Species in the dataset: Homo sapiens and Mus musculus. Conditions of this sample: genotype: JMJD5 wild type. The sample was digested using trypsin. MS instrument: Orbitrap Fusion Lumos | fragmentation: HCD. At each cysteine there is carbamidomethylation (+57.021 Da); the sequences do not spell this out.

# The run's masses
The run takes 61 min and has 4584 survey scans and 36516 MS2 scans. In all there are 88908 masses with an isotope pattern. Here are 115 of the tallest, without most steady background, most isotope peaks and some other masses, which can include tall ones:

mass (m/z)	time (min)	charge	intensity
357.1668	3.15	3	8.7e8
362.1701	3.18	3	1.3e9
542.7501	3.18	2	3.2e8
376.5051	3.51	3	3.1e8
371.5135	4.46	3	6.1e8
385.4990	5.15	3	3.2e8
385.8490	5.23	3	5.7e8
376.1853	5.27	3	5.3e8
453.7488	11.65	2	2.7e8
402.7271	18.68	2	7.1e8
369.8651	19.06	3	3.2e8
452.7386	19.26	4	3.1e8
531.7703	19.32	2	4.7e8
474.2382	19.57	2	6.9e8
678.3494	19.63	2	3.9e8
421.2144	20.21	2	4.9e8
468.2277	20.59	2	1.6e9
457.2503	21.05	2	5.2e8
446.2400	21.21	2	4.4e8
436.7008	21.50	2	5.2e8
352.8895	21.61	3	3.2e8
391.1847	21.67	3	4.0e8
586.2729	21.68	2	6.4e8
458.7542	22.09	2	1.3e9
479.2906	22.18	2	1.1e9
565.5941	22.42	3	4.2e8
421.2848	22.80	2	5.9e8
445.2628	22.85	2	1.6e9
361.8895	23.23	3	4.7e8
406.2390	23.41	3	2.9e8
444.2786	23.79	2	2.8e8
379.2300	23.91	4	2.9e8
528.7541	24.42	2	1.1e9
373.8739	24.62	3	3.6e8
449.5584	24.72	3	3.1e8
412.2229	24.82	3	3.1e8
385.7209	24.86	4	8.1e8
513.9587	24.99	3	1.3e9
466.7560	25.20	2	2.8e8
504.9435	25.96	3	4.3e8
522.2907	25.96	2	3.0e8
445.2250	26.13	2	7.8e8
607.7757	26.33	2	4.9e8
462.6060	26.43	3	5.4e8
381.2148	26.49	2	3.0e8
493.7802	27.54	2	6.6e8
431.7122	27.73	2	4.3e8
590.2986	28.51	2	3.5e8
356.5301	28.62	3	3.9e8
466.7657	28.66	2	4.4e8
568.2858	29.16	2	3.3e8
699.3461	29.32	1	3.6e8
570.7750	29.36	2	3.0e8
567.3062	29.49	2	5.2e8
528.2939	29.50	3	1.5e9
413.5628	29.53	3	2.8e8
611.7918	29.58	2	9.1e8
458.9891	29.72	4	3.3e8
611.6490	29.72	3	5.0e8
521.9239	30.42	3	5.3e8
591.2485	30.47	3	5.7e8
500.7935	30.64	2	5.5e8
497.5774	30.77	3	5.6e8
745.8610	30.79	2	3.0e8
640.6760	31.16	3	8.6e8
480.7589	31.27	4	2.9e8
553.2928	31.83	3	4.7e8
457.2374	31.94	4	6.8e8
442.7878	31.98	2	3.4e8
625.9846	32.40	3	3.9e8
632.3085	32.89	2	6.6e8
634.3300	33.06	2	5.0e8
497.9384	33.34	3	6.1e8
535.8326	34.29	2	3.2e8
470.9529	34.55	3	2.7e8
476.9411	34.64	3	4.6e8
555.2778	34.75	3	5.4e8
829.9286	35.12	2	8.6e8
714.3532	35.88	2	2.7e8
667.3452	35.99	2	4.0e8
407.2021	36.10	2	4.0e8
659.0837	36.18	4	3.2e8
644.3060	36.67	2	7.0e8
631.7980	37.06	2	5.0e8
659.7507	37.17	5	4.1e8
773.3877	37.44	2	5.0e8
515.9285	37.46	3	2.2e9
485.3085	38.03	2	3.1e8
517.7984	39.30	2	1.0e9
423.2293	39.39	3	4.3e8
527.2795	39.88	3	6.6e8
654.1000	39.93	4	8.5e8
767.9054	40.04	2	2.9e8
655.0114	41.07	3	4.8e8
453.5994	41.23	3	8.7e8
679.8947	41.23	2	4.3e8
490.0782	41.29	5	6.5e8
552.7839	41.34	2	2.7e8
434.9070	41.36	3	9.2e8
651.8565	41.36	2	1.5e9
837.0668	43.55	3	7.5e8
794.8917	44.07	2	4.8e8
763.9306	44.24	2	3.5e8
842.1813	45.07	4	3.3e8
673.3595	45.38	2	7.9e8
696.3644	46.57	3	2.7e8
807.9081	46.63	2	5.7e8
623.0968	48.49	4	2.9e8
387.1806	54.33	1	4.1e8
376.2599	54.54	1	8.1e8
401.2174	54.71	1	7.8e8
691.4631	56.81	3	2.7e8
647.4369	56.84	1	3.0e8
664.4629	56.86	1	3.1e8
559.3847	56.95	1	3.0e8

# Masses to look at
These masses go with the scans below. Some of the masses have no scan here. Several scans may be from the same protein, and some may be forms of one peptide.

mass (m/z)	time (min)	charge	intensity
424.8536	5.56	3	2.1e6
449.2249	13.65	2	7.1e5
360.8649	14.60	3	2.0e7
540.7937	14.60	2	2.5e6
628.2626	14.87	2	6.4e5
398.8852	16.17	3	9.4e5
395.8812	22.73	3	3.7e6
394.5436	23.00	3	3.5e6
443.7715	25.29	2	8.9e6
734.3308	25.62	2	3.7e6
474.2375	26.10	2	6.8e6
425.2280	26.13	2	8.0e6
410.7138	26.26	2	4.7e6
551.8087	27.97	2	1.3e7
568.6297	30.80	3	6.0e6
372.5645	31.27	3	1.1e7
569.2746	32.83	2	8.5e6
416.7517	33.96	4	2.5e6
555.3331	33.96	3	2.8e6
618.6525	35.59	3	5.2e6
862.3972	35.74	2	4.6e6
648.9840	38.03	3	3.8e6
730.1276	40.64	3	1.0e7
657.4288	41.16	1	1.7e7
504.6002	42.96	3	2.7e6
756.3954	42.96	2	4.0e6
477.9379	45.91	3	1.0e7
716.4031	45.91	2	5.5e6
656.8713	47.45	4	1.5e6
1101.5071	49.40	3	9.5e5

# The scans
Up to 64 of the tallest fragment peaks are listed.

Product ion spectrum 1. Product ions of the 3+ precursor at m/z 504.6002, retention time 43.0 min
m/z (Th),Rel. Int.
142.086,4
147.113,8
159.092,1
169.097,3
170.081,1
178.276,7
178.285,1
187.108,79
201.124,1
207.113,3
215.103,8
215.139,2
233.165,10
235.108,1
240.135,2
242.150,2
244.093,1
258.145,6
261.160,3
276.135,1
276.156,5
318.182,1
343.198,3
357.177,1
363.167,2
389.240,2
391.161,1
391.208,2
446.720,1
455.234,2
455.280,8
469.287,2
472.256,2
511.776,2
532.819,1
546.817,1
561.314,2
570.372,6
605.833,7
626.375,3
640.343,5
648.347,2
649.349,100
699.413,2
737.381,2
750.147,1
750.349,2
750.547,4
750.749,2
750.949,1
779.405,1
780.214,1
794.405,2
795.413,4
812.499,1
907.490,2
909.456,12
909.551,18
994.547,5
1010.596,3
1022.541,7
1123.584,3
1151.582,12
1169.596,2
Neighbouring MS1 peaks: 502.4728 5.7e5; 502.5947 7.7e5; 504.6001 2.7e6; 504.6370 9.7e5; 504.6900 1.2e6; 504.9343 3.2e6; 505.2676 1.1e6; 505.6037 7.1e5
Sequence: DVSFRLGSFNLEK (0.99)
Marked peaks:
y1	147.113
y2	276.156
y3	389.240
y6	737.381
y7	794.405
y8	907.490
y10 2+	605.833
y11 2+	649.349
b2	215.103
y2-H2O	258.145
y11-H2O 2+	640.343
a2	187.108
internal SF-CO	207.113
internal SF	235.108
internal NLE	357.177
internal SFR	391.208
Probable co-eluting peptide: LFGALTPLEPRLGK (3+, m/z 504.64): b2 261.160, b3 318.182, y5 570.372, y6 699.413, y7 812.499, y8 909.551, y9 1010.596

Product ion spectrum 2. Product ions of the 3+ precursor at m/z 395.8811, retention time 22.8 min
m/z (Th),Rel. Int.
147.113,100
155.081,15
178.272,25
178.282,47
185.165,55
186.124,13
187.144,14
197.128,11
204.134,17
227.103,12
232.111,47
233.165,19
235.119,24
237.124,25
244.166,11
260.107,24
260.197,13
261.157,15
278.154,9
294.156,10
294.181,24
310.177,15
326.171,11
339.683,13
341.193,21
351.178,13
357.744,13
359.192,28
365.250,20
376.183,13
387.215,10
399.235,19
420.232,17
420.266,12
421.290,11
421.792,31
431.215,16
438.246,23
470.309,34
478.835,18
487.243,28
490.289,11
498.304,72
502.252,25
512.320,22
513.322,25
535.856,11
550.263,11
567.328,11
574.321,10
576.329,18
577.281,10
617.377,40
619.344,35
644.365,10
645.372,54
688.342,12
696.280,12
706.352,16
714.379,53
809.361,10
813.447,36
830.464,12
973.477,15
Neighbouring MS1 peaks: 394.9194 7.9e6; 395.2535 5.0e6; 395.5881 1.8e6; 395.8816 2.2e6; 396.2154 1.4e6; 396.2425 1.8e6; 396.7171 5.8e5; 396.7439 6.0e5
Sequence: IVCVSHETIK (0.99)
Marked peaks:
y1	147.113
y2	260.197
y4	490.289
y6	714.379
y7	813.447
y8	973.477
y8 2+	487.243
a2	185.165

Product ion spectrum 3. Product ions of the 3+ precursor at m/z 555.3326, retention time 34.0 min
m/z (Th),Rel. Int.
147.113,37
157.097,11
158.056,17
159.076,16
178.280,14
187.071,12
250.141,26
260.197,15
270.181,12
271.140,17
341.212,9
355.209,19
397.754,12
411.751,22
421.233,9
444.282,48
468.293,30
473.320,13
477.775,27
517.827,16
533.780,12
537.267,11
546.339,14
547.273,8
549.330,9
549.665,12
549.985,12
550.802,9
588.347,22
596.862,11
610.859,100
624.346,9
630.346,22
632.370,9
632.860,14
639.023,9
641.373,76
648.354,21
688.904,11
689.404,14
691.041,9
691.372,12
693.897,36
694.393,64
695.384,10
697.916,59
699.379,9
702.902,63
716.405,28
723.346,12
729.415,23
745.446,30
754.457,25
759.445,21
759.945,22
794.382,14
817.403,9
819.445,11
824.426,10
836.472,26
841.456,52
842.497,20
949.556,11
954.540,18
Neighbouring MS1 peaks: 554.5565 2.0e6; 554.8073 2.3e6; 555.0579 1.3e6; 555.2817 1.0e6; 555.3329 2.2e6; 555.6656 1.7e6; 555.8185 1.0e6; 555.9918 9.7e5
Sequence: RRGEPLILVGEPSIK (0.99)
Marked peaks:
y1	147.113
y2	260.197
y4	444.282
y6	630.346
y7	729.415
y8	842.497
b4 2+	250.141
b6 2+	355.209
b7 2+	411.751
b8 2+	468.293
b9 2+	517.827
b10 2+	546.339
b11 2+	610.859
b13 2+	702.902
b14 2+	759.445
y14-H2O 2+	745.446
b13-H2O 2+	693.897
b13-NH3 2+	694.393
prec-H2O 3+	549.330
internal VG	157.097
internal GE-CO	159.076
internal GE	187.071
internal LVG	270.181
prec-H2O 3+ isotope	549.665
b14 2+ isotope	759.945

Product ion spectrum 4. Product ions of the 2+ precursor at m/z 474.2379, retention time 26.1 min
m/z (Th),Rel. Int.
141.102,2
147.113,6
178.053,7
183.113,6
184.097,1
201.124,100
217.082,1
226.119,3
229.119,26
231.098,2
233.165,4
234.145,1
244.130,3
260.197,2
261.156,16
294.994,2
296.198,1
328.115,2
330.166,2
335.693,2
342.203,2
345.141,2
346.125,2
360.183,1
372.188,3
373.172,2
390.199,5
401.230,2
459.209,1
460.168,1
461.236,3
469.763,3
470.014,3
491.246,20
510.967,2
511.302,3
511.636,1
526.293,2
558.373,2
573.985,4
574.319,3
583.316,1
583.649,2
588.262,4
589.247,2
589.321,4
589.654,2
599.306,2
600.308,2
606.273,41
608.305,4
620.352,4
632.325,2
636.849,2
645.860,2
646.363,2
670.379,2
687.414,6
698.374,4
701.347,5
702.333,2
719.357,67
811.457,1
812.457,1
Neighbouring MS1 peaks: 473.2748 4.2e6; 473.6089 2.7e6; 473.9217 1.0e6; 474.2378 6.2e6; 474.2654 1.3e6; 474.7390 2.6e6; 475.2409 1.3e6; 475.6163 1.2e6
Sequence: DLLDTENK (0.99)
Marked peaks:
y1	147.113
y2	261.156
y3	390.199
y4	491.246
y5	606.273
y6	719.357
y6 2+	360.183
b2	229.119
b3	342.203
y2-NH3	244.130
y3-H2O	372.188
y3-NH3	373.172
y5-H2O	588.262
y5-NH3	589.247
y6-H2O	701.347
y6-NH3	702.333
a2	201.124
internal DT	217.082
internal TE	231.098
internal DTE-H2O	328.115
internal LDT	330.166
internal TEN	345.141
internal DTE	346.125
internal LDTE	459.209
internal DTEN	460.168

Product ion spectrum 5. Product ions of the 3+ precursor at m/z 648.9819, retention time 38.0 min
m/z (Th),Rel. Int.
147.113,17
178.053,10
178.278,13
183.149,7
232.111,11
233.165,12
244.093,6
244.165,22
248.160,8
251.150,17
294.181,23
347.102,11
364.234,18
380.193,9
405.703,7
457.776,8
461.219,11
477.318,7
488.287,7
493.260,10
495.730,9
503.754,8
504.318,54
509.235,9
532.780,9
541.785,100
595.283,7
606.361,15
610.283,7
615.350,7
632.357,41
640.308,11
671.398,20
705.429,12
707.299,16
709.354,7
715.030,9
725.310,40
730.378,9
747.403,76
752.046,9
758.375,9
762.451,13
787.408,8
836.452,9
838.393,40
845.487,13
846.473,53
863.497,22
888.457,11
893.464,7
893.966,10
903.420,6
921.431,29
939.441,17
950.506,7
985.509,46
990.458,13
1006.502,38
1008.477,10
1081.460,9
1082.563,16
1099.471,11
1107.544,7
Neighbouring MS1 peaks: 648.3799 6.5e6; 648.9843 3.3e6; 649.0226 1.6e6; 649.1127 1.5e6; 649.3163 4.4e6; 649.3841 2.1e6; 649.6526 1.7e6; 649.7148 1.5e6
Sequence: ELHETDLTCVNEPIFK (0.99)
Marked peaks:
y1	147.113
y2	294.181
y4	504.318
y6	747.403
y7	846.473
y8	1006.502
y8 2+	503.754
y9	1107.544
b3	380.193
b4	509.235
b5	610.283
b6	725.310
b7	838.393
b8	939.441
b9	1099.471
y5-H2O	615.350
y6-NH3	730.378
b6-H2O	707.299
b8-H2O	921.431
b8-H2O 2+	461.219
b9-H2O	1081.460
internal NE	244.093
Probable co-eluting peptide: LHIIEVGTPPTGNQPFPK (3+, m/z 649.02): y2 244.165, b2 251.150, b3 364.234, b4 477.318, y4 488.287, b5 606.361, b6 705.429, b7 762.451, y7 787.408, b8 863.497, y8 888.457, y9 985.509, y10 1082.563

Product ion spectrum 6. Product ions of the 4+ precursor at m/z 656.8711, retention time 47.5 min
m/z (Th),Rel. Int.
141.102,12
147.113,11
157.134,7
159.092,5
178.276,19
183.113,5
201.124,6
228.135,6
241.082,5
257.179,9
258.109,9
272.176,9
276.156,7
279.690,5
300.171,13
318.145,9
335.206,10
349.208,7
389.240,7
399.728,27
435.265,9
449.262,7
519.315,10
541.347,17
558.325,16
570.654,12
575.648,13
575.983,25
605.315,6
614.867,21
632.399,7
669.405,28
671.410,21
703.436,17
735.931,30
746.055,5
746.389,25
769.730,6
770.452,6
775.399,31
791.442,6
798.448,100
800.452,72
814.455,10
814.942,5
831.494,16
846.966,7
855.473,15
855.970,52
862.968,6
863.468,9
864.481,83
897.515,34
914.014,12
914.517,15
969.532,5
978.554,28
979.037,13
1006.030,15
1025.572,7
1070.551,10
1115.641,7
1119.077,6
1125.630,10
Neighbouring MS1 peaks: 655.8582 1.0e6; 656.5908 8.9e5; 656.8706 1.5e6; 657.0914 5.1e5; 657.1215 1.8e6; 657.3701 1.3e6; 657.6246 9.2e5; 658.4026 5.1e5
Sequence: AIRSIQEVQEELLLQRLSELEK (0.99)
Marked peaks:
y1	147.113
y2	276.156
y3	389.240
y5	605.315
y9	1115.641
y9 2+	558.325
y10 2+	614.867
y11 2+	671.410
y12 2+	735.931
y13 2+	800.452
y14 2+	864.481
y15 2+	914.014
b5	541.347
b6	669.405
b6 2+	335.206
b7	798.448
b7 2+	399.728
b8	897.515
b8 2+	449.262
b9	1025.572
y13-H2O 2+	791.442
y14-H2O 2+	855.473
y14-NH3 2+	855.970
y16-H2O 2+	969.532
a2	157.134
a7	770.452
internal SI-H2O	183.113
internal SI	201.124
internal VQ	228.135
internal QE	258.109
y15 2+ isotope	914.517
Probable co-eluting peptide: TSFFQALGITTK (2+, m/z 657.36): y3 349.208, y5 519.315, y6 632.399, y7 703.436, y8 831.494, y10 1125.630

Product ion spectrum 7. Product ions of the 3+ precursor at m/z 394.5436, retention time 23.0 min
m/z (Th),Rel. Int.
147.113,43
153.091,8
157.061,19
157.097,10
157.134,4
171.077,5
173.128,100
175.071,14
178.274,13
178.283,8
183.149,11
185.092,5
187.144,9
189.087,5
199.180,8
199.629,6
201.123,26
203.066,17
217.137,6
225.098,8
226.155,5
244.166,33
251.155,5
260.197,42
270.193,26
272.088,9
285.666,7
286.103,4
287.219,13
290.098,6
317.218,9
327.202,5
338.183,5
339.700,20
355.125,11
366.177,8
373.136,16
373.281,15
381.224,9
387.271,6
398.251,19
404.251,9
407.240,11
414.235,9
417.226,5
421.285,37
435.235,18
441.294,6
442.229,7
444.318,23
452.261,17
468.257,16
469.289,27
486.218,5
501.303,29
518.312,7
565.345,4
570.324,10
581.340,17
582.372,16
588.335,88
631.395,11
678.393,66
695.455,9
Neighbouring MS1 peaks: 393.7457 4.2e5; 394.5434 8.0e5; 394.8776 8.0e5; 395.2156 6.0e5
Sequence: SDSTIPLSHPK (0.99)
Marked peaks:
y1	147.113
y2	244.166
y3	381.224
y4	468.257
y5	581.340
y6	678.393
y6 2+	339.700
b2	203.066
b3	290.098
y2-H2O	226.155
b3-H2O	272.088
b4-H2O	373.136
b5-H2O	486.218
a2	175.071
internal LSH	338.183
internal PLSH	435.235

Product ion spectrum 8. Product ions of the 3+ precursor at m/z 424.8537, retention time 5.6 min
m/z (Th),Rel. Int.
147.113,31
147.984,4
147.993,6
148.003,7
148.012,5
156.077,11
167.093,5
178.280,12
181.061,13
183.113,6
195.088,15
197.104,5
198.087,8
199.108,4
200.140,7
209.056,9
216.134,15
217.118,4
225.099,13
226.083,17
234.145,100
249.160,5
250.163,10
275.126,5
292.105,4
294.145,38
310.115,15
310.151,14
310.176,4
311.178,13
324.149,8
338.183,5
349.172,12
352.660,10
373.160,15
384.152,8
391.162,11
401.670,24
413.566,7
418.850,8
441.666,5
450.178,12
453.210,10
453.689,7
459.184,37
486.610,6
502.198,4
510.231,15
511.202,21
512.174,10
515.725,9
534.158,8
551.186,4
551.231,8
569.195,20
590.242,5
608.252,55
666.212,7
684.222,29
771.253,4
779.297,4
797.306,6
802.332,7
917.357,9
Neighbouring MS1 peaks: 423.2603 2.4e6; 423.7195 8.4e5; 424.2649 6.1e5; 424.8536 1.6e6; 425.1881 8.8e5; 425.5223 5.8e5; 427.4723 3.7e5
Sequence: QNIDGHGSDDSK (0.99)
Marked peaks:
y1	147.113
y2	234.145
y3	349.172
y5	551.231
y6	608.252
y7 2+	373.160
y8	802.332
y8 2+	401.670
y9	917.357
y9 2+	459.184
y10 2+	515.725
y2-H2O	216.134
y2-NH3	217.118
y6-H2O	590.242
y9-H2O 2+	450.178
b2-H2O	225.099
b2-NH3	226.083
b3-H2O	338.183
b4-H2O	453.210
b5-H2O	510.231
b6-H2O 2+	324.149
b7-H2O 2+	352.660
b9-H2O 2+	453.689
b10-H2O 2+	511.202
prec-H2O 3+	418.850
internal GH-CO	167.093
internal GH	195.088
internal DGH	310.115

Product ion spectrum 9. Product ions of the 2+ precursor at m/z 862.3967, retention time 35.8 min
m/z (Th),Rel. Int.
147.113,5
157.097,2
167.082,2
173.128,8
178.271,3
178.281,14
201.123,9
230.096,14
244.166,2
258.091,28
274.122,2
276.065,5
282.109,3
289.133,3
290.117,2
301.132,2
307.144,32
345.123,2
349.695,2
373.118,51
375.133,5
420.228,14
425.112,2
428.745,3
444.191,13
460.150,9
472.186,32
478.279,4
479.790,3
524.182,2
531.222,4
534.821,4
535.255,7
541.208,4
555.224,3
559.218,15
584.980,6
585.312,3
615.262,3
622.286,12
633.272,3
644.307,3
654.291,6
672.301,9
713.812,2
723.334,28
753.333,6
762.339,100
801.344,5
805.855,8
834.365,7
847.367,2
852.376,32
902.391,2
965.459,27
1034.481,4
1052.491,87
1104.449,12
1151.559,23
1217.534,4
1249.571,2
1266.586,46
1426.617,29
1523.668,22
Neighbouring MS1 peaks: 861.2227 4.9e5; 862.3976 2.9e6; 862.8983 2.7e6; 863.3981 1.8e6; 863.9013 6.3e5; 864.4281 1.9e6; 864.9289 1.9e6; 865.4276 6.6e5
Sequence: ISPCDVSLETSDICK (0.99)
Marked peaks:
y1	147.113
y2	307.144
y3	420.228
y4	535.255
y5	622.286
y6	723.334
y7	852.376
y8	965.459
y9	1052.491
y10	1151.559
y11	1266.586
y12	1426.617
y12 2+	713.812
y13	1523.668
y13 2+	762.339
y14 2+	805.855
b2	201.123
b6	672.301
y2-H2O	289.133
y2-NH3	290.117
y7-H2O	834.365
y9-H2O	1034.481
y11-NH3	1249.571
y13-H2O 2+	753.333
b5-H2O	555.224
b6-H2O	654.291
a2	173.128
a6	644.307
internal PC-CO	230.096
internal PC	258.091
internal IC	274.122
internal CD	276.065
internal SPC	345.123
internal PCD	373.118
internal CDV	375.133
internal SPCD	460.150
internal PCDV	472.186
internal PCDVS	559.218

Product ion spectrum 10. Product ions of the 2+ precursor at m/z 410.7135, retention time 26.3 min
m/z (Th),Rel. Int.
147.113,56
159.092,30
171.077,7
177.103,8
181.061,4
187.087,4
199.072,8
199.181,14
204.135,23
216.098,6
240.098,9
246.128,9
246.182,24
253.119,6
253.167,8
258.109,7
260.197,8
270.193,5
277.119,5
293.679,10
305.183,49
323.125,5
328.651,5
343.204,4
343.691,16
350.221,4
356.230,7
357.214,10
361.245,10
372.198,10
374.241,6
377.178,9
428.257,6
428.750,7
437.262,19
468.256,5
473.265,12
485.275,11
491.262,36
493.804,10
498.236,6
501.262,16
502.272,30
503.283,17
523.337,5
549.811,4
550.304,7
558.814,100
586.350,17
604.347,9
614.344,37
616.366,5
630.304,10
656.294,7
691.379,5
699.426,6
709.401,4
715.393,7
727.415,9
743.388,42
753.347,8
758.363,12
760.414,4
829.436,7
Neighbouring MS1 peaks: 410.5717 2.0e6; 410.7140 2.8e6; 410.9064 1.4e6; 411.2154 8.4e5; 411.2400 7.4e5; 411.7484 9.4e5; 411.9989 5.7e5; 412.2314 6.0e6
Sequence: ESLWTGK (0.95)
Marked peaks:
y1	147.113
y2	204.135
y3	305.183
y4	491.262
y5	604.347
y6	691.379
b2-H2O	199.072
b4-H2O	498.236
imm(W)	159.092

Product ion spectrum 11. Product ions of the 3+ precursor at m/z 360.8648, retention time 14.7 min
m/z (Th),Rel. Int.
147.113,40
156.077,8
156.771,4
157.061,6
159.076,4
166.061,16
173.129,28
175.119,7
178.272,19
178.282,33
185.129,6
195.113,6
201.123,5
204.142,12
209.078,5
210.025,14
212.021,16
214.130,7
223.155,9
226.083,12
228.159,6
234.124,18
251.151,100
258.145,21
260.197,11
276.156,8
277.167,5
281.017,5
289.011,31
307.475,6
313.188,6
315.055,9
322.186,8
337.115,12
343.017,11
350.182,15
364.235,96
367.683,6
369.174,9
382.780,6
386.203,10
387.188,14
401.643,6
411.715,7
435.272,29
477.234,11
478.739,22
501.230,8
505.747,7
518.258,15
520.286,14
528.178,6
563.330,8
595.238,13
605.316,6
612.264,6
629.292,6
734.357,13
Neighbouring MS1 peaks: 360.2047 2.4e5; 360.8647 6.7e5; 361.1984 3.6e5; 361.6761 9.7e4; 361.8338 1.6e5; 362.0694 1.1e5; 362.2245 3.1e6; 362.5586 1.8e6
Sequence: IHLAQNQEK (0.95)
Marked peaks:
y1	147.113
y2	276.156
y4	518.258
b2	251.151
b3	364.235
b4	435.272
b5	563.330
y2-H2O	258.145
y3-H2O	386.203
y3-NH3	387.188
y4-NH3	501.230
y5-NH3	629.292
a2	223.155
internal LA	185.129
internal LAQ	313.188
internal HLA	322.186

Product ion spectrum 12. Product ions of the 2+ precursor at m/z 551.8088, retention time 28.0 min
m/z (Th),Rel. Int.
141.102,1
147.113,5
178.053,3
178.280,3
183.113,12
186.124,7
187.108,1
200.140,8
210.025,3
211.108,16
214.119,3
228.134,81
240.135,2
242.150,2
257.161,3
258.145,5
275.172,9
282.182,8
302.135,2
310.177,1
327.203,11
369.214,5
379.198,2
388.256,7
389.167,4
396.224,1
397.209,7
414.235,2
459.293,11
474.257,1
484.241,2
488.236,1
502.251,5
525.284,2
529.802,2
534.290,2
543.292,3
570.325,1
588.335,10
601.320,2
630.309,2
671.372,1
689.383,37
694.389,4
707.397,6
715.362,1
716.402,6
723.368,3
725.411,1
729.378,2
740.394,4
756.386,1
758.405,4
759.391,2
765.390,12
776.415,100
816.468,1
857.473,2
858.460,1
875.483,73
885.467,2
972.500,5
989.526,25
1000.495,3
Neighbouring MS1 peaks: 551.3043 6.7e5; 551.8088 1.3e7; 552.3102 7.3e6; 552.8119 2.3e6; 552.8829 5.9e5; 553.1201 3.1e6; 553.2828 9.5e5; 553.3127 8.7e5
Sequence: LNVSTEALQK (0.99)
Marked peaks:
y1	147.113
y2	275.172
y3	388.256
y4	459.293
y5	588.335
y6	689.383
y7	776.415
y8	875.483
y9	989.526
b2	228.134
b3	327.203
b4	414.235
b7	715.362
y2-H2O	257.161
y2-NH3	258.145
y5-H2O	570.325
y6-H2O	671.372
y7-H2O	758.405
y7-NH3	759.391
y8-H2O	857.473
y8-NH3	858.460
y9-NH3	972.500
b2-NH3	211.108
b3-NH3	310.177
b4-H2O	396.224
b4-NH3	397.209
a2	200.140
prec-NH3 2+	543.292
internal NV-CO	186.124
internal VS	187.108
internal NV	214.119
internal LQ	242.150
internal TEA	302.135
internal STEA	389.167

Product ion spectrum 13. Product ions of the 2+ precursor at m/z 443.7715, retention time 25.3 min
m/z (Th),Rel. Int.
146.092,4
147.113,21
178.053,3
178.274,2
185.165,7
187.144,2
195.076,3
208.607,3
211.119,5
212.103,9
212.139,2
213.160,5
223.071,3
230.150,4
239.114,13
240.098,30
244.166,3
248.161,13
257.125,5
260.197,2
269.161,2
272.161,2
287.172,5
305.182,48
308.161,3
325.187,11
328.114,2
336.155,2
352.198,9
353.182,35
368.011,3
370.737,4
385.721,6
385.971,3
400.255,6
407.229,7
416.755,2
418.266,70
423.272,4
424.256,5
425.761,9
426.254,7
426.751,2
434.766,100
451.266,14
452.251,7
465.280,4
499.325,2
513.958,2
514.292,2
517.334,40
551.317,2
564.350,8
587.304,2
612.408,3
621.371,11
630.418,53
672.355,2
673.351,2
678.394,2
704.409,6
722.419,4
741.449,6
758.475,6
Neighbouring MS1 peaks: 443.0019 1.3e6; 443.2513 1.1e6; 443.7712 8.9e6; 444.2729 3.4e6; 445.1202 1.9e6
Sequence: QQLVLGTK (0.99)
Marked peaks:
y1	147.113
y2	248.161
y3	305.182
y4	418.266
y5	517.334
y6	630.418
y7	758.475
b2	257.125
y2-H2O	230.150
y3-H2O	287.172
y4-H2O	400.255
y5-H2O	499.325
y6-H2O	612.408
y7-NH3	741.449
y7-H2O 2+	370.737
b2-H2O	239.114
b2-NH3	240.098
b3-H2O	352.198
b3-NH3	353.182
b4-H2O	451.266
b4-NH3	452.251
b5-H2O	564.350
b6-H2O	621.371
b7-H2O	722.419
prec-H2O 2+	434.766
internal LV-CO	185.165
internal LV	213.160
internal LGT	272.161

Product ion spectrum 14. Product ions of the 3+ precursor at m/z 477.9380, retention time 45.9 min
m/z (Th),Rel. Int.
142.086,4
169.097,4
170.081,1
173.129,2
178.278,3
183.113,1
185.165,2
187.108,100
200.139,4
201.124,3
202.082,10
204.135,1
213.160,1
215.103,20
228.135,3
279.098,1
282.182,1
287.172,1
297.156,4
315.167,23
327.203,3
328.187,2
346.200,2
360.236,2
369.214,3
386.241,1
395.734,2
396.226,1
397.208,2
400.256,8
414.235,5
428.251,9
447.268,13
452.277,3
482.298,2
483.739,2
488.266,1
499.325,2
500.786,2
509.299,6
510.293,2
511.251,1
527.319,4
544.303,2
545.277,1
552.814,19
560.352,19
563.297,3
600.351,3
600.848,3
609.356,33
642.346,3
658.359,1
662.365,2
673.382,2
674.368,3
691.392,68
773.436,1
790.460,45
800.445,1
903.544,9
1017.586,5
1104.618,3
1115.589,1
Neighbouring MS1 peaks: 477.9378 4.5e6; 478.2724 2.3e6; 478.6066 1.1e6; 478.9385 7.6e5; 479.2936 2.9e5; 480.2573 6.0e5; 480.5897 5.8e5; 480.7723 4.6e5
Sequence: DVLSNLVMISRGK (0.99)
Marked peaks:
y2	204.135
y3	360.236
y4	447.268
y5	560.352
y6	691.392
y6 2+	346.200
y7	790.460
y7 2+	395.734
y8	903.544
y8 2+	452.277
y9	1017.586
y9 2+	509.299
y10	1104.618
y10 2+	552.814
y11 2+	609.356
b2	215.103
b3	328.187
b6	642.346
y6-H2O	673.382
y6-NH3	674.368
y7-NH3	773.436
y9-NH3 2+	500.786
y10-NH3 2+	544.303
y11-H2O 2+	600.351
y11-NH3 2+	600.848
b4-H2O	397.208
b5-H2O	511.251
a2	187.108
internal LS-CO	173.129
internal LS-H2O	183.113
internal VL-CO	185.165
internal NL-CO	200.139
internal LS	201.124
internal SN	202.082
internal VL	213.160
internal NL	228.135
internal LSN-H2O	297.156
internal LSN	315.167
internal NLV	327.203
internal VLSN	414.235
internal LSNL	428.251
internal MISR	488.266

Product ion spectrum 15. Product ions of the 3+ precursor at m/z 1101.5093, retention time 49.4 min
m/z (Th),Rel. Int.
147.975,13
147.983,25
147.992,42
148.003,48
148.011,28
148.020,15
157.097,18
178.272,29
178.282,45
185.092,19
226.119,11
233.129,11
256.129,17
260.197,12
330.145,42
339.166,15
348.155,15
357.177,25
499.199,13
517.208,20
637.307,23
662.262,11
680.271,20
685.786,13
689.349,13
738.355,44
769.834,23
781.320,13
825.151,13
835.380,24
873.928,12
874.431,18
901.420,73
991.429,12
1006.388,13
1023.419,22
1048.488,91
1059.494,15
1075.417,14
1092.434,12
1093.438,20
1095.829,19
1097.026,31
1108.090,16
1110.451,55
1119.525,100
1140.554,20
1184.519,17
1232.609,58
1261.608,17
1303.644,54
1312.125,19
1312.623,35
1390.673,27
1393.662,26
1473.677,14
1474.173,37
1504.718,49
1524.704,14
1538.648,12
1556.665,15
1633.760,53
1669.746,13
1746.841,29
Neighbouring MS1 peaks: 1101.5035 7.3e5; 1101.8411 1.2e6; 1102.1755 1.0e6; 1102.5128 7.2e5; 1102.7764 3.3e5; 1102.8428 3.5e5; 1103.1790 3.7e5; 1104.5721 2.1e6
Sequence: SPATCYTNQSPYSVIENSALAFYTSCSRK (0.98)
Marked peaks:
y5	637.307
y6	738.355
y7	901.420
y8	1048.488
y9	1119.525
y10	1232.609
y11	1303.644
y12	1390.673
y13	1504.718
y14	1633.760
y15	1746.841
y15 2+	873.928
y19 2+	1097.026
y20 2+	1140.554
y22 2+	1261.608
y23 2+	1312.125
y24 2+	1393.662
y25 2+	1473.677
b2	185.092
b3	256.129
b4	357.177
b5	517.208
b6	680.271
b7	781.320
b9	1023.419
b10	1110.451
b14	1556.665
b15	1669.746
b4-H2O	339.166
b5-H2O	499.199
b6-H2O	662.262
b9-NH3	1006.388
b10-H2O	1092.434
b14-H2O	1538.648
a2	157.097
prec-NH3 3+	1095.829
internal SPY-H2O	330.145
internal SPY	348.155
internal PYSVIE	689.349
y15 2+ isotope	874.431
y23 2+ isotope	1312.623
y25 2+ isotope	1474.173

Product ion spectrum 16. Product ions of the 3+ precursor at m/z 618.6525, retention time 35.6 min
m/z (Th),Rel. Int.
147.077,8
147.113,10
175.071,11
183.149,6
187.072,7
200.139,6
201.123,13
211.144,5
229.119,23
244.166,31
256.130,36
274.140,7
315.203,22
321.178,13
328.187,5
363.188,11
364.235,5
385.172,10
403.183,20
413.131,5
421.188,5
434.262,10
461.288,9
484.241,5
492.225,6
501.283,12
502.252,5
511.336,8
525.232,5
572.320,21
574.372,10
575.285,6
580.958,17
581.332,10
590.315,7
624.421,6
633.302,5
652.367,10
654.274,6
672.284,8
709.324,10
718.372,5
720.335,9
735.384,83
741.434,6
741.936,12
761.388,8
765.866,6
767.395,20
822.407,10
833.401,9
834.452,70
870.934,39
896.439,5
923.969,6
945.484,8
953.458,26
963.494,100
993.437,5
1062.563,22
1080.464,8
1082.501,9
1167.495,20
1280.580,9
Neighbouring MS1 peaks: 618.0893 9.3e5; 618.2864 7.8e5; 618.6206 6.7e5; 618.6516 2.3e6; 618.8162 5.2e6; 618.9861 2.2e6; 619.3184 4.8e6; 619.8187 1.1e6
Sequence: IPLLHISSCDQNISEK (0.99)
Marked peaks:
y1	147.113
y3	363.188
y5	590.315
y6	718.372
y7	833.401
y8	993.437
y9	1080.464
y10	1167.495
y11	1280.580
y12 2+	709.324
y13 2+	765.866
y14 2+	822.407
y15 2+	870.934
y15 3+	580.958
b2	211.144
b5	574.372
a2	183.149

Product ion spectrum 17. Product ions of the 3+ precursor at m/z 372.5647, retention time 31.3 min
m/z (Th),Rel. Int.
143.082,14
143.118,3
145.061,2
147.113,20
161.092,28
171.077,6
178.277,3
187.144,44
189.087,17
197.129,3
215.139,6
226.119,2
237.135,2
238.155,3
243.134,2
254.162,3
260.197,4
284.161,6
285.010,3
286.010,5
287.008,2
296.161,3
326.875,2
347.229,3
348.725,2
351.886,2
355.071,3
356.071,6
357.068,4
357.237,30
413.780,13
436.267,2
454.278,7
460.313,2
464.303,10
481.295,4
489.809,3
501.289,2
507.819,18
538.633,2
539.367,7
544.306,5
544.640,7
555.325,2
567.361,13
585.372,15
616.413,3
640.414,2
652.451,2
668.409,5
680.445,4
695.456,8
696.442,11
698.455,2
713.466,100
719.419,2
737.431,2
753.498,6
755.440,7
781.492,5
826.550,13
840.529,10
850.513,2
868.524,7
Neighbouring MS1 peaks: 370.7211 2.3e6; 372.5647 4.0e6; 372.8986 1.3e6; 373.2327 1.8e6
Sequence: TSTLPRISLK (0.99)
Marked peaks:
y1	147.113
y2	260.197
y3	347.229
y4	460.313
y5	616.413
y6	713.466
y6 2+	357.237
y7	826.550
y7 2+	413.780
y8 2+	464.303
y9 2+	507.819
b2	189.087
y6-H2O	695.456
y6-NH3	696.442
y6-NH3 2+	348.725
b2-H2O	171.077
a2	161.092
internal TL-CO	187.144
internal TL-H2O	197.129
internal TL	215.139
internal PR	254.162
internal PRIS	454.278
internal PRISL	567.361

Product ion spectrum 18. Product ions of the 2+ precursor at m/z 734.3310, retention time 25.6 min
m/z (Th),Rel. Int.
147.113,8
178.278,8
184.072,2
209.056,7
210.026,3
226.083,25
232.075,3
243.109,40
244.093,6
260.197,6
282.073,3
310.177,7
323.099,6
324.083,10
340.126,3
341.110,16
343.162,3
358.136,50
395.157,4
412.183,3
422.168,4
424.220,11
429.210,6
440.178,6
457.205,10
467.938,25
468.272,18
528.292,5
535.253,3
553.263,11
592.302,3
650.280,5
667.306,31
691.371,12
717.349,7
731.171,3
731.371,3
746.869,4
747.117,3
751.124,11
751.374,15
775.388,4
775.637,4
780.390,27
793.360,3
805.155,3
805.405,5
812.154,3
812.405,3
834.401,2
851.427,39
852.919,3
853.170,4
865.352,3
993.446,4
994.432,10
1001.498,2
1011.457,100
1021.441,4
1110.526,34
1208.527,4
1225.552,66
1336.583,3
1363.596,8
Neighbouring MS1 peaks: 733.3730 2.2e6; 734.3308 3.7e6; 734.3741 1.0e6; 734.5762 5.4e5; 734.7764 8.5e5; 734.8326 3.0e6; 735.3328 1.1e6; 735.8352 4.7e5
Sequence: NQDVCALNENYK (0.99)
Marked peaks:
y1	147.113
y2	310.177
y3	424.220
y4	553.263
y5	667.306
y6	780.390
y7	851.427
y8	1011.457
y9	1110.526
y10	1225.552
b2	243.109
b3	358.136
b4	457.205
y4-H2O	535.253
y5-NH3	650.280
y7-NH3	834.401
y8-H2O	993.446
y8-NH3	994.432
y10-NH3	1208.527
y11-NH3	1336.583
b2-NH3	226.083
b3-H2O	340.126
b3-NH3	341.110
b4-NH3	440.178
a4	429.210
internal CA	232.075
internal QD	244.093
internal QDV	343.162

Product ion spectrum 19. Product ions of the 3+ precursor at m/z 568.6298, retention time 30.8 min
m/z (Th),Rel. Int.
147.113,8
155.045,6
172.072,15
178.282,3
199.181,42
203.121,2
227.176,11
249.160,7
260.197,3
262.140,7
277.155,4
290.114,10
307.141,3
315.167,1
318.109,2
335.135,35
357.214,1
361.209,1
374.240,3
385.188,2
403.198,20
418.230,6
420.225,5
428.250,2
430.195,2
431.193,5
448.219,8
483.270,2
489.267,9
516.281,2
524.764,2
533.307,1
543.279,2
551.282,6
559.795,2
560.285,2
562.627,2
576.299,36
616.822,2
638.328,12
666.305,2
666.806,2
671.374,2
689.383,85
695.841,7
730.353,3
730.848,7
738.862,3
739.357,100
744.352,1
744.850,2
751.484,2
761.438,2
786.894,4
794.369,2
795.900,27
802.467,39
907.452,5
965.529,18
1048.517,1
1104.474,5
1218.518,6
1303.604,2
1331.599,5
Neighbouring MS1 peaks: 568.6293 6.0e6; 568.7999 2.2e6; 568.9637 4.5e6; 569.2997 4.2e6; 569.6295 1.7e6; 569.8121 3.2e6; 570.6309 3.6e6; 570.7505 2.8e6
Sequence: LLSDNLCRQTENLK (0.99)
Marked peaks:
y1	147.113
y2	260.197
y3	374.240
y8	1048.517
y8 2+	524.764
y10 2+	638.328
y11 2+	695.841
y12 2+	739.357
y13 2+	795.900
b2	227.176
b5	543.279
y3-NH3	357.214
y12-H2O 2+	730.353
y12-NH3 2+	730.848
y13-H2O 2+	786.894
a2	199.181
prec-H2O 3+	562.627
internal LSDN	430.195
Probable co-eluting peptide: GNYILSAGVDK (2+, m/z 568.80): b2 172.072, y2 262.140, b3 335.135, y3 361.209, y4 418.230, b4 448.219, y5 489.267, y6 576.299, y7 689.383, y8 802.467, y9 965.529

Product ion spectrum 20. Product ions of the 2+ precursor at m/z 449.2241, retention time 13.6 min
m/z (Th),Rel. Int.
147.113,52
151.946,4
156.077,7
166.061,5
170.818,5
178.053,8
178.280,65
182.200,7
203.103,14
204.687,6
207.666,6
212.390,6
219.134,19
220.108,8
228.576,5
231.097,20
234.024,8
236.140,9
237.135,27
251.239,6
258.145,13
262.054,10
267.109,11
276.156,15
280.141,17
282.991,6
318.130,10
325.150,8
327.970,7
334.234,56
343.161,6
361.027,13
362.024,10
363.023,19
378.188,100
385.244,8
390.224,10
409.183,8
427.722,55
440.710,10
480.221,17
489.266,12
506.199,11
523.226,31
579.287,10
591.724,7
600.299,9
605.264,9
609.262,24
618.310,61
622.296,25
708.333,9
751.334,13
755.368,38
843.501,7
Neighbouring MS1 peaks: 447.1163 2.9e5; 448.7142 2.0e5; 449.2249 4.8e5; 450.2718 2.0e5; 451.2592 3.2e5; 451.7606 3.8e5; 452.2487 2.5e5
Sequence: (carb)-VHENVEK (0.85)
Marked peaks:
y1	147.113
y2	276.156
y4	489.266
y5	618.310
y6	755.368
y6 2+	378.188
b2	280.141
b3	409.183
b4	523.226
b5	622.296
b6	751.334
y2-H2O	258.145
y5-H2O	600.299
b4-NH3	506.199
b5-NH3	605.264
prec-NH3 2+	440.710
internal HE	267.109
internal ENV-H2O	325.150
internal ENV	343.161
internal HENV	480.221

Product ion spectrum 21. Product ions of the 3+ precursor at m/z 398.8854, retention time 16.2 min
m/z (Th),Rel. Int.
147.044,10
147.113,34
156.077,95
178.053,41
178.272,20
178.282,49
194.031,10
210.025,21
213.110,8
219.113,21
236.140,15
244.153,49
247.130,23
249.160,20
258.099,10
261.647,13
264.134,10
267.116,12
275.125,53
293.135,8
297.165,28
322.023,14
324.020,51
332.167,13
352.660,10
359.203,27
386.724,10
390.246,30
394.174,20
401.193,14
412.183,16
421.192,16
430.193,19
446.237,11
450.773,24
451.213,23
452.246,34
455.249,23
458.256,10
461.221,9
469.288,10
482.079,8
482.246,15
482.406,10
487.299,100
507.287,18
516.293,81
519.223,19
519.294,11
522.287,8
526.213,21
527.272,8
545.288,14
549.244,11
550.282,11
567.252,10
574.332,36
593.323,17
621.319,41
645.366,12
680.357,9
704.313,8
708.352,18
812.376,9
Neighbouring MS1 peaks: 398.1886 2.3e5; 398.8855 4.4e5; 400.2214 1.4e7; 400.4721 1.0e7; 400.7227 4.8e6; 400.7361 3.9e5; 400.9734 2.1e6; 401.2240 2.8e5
Sequence: YMRVASPSRK (0.99)
Marked peaks:
y1	147.113
y3	390.246
y4	487.299
y4 2+	244.153
y5	574.332
y6	645.366
y8 2+	450.773
y9 2+	516.293
b3	451.213
b4	550.282
b5	621.319
b6	708.352
y4-H2O	469.288
y9-H2O 2+	507.287
a2	267.116
a4	522.287
a5	593.323
a6	680.357
internal MRVA	458.256

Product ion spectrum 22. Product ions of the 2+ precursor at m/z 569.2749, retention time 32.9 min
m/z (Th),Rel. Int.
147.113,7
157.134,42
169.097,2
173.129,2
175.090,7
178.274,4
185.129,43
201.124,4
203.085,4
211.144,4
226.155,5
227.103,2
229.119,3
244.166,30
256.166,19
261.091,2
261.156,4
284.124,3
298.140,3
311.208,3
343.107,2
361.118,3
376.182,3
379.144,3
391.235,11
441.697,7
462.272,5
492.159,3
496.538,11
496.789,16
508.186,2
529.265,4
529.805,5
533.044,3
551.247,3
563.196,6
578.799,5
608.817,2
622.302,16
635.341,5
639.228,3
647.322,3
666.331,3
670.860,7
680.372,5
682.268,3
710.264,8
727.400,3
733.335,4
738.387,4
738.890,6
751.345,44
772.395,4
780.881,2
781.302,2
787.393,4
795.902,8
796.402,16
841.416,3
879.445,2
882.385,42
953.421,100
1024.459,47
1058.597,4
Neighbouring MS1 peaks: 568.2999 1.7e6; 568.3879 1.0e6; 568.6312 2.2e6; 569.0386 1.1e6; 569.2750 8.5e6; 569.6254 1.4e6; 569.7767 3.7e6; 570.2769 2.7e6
Sequence: LAAMECAFPK (0.99)
Marked peaks:
y1	147.113
y2	244.166
y3	391.235
y4	462.272
y5	622.302
y6	751.345
y7	882.385
y7 2+	441.697
y8	953.421
y9	1024.459
b2	185.129
b3	256.166
y2-H2O	226.155
y6-H2O	733.335
a2	157.134
internal AM-CO	175.090
internal AM	203.085
internal ME	261.091
internal ECA-H2O	343.107
internal ECA	361.118
internal CAF	379.144
internal AMEC	492.159
internal ECAF	508.186

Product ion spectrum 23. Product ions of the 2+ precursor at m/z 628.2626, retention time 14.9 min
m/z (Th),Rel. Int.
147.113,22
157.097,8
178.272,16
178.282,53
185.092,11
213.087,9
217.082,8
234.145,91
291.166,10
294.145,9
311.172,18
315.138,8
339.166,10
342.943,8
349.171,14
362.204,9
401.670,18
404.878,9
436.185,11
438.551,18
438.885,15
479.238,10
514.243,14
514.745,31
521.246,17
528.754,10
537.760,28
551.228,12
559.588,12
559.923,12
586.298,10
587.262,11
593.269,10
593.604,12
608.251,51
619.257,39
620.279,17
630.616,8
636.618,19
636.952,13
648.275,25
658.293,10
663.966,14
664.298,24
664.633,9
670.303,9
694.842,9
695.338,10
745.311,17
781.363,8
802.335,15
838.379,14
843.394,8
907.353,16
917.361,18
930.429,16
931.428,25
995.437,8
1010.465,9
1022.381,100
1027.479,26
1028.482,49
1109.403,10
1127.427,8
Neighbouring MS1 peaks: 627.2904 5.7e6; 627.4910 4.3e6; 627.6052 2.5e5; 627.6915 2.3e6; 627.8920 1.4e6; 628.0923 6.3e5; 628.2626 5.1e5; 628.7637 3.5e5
Against scan 8, the neutral mass is about 17.03 Da lighter. Recurring here: scan 8's y1, y2, y3, y5, y6, y8, y8 2+ and y9.
Sequence: (pyro)-QNIDGHGSDDSK (0.99)
Marked peaks:
y1	147.113
y2	234.145
y3	349.171
y5	551.228
y6	608.251
y7	745.311
y8	802.335
y8 2+	401.670
y9	917.361
b3	339.166
b6	648.275
b9	907.353
b10	1022.381
b11	1109.403
b4-H2O	436.185
a3	311.172
a6	620.279
prec-H2O 2+	619.257

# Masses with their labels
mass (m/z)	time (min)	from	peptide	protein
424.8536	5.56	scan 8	QNIDGHGSDDSK	BRCA2
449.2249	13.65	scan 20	(carb)-VHENVEK	BRCA2
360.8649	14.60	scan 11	IHLAQNQEK	CEP295
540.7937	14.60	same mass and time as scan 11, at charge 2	IHLAQNQEK	CEP295
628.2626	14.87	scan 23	(pyro)-QNIDGHGSDDSK	BRCA2
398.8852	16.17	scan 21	YMRVASPSRK	BRCA2
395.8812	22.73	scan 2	IVCVSHETIK	BRCA2
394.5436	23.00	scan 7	SDSTIPLSHPK	CEP295
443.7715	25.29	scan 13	QQLVLGTK	BRCA2
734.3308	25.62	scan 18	NQDVCALNENYK	BRCA2
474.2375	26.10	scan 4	DLLDTENK	BRCA2
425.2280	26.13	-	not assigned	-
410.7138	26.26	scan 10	ESLWTGK	BRCA2
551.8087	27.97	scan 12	LNVSTEALQK	BRCA2
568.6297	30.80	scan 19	LLSDNLCRQTENLK	BRCA2
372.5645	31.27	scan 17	TSTLPRISLK	BRCA2
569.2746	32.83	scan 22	LAAMECAFPK	BRCA2
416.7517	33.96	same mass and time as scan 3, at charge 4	RRGEPLILVGEPSIK	BRCA2
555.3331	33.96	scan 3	RRGEPLILVGEPSIK	BRCA2
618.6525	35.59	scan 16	IPLLHISSCDQNISEK	BRCA2
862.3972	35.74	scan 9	ISPCDVSLETSDICK	BRCA2
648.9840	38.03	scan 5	ELHETDLTCVNEPIFK	BRCA2
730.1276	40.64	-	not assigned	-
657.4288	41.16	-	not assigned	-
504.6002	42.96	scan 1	DVSFRLGSFNLEK	XRCC4
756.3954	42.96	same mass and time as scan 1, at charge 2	DVSFRLGSFNLEK	XRCC4
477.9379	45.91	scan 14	DVLSNLVMISRGK	BRCA2
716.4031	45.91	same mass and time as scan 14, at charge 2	DVLSNLVMISRGK	BRCA2
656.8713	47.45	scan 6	AIRSIQEVQEELLLQRLSELEK	CEP295
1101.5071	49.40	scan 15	SPATCYTNQSPYSVIENSALAFYTSCSRK	BRCA2

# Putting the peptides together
- Scans 2, 3, 4, 5, 8, 9, 10, 12, 13, 14, 15, 16, 17, 18, 19, 20, 21, 22 and 23: 18 peptides of Breast cancer type 2 susceptibility protein (BRCA2, P51587). These scans cover residues 411-434, 777-789, 818-829, 839-848, 908-923, 1227-1236, 1615-1628, 1639-1645, 1650-1678, 1851-1860, 1945-1959, 2163-2170, 2272-2286, 2435-2446, 2515-2524, 2571-2577 and 2631-2640 of its 3418 residues.
- Scans 6, 7 and 11: 3 peptides of Centrosomal protein of 295 kDa (CEP295, Q9C0D2). These scans cover residues 251-259, 1225-1235 and 1518-1539 of its 2601 residues.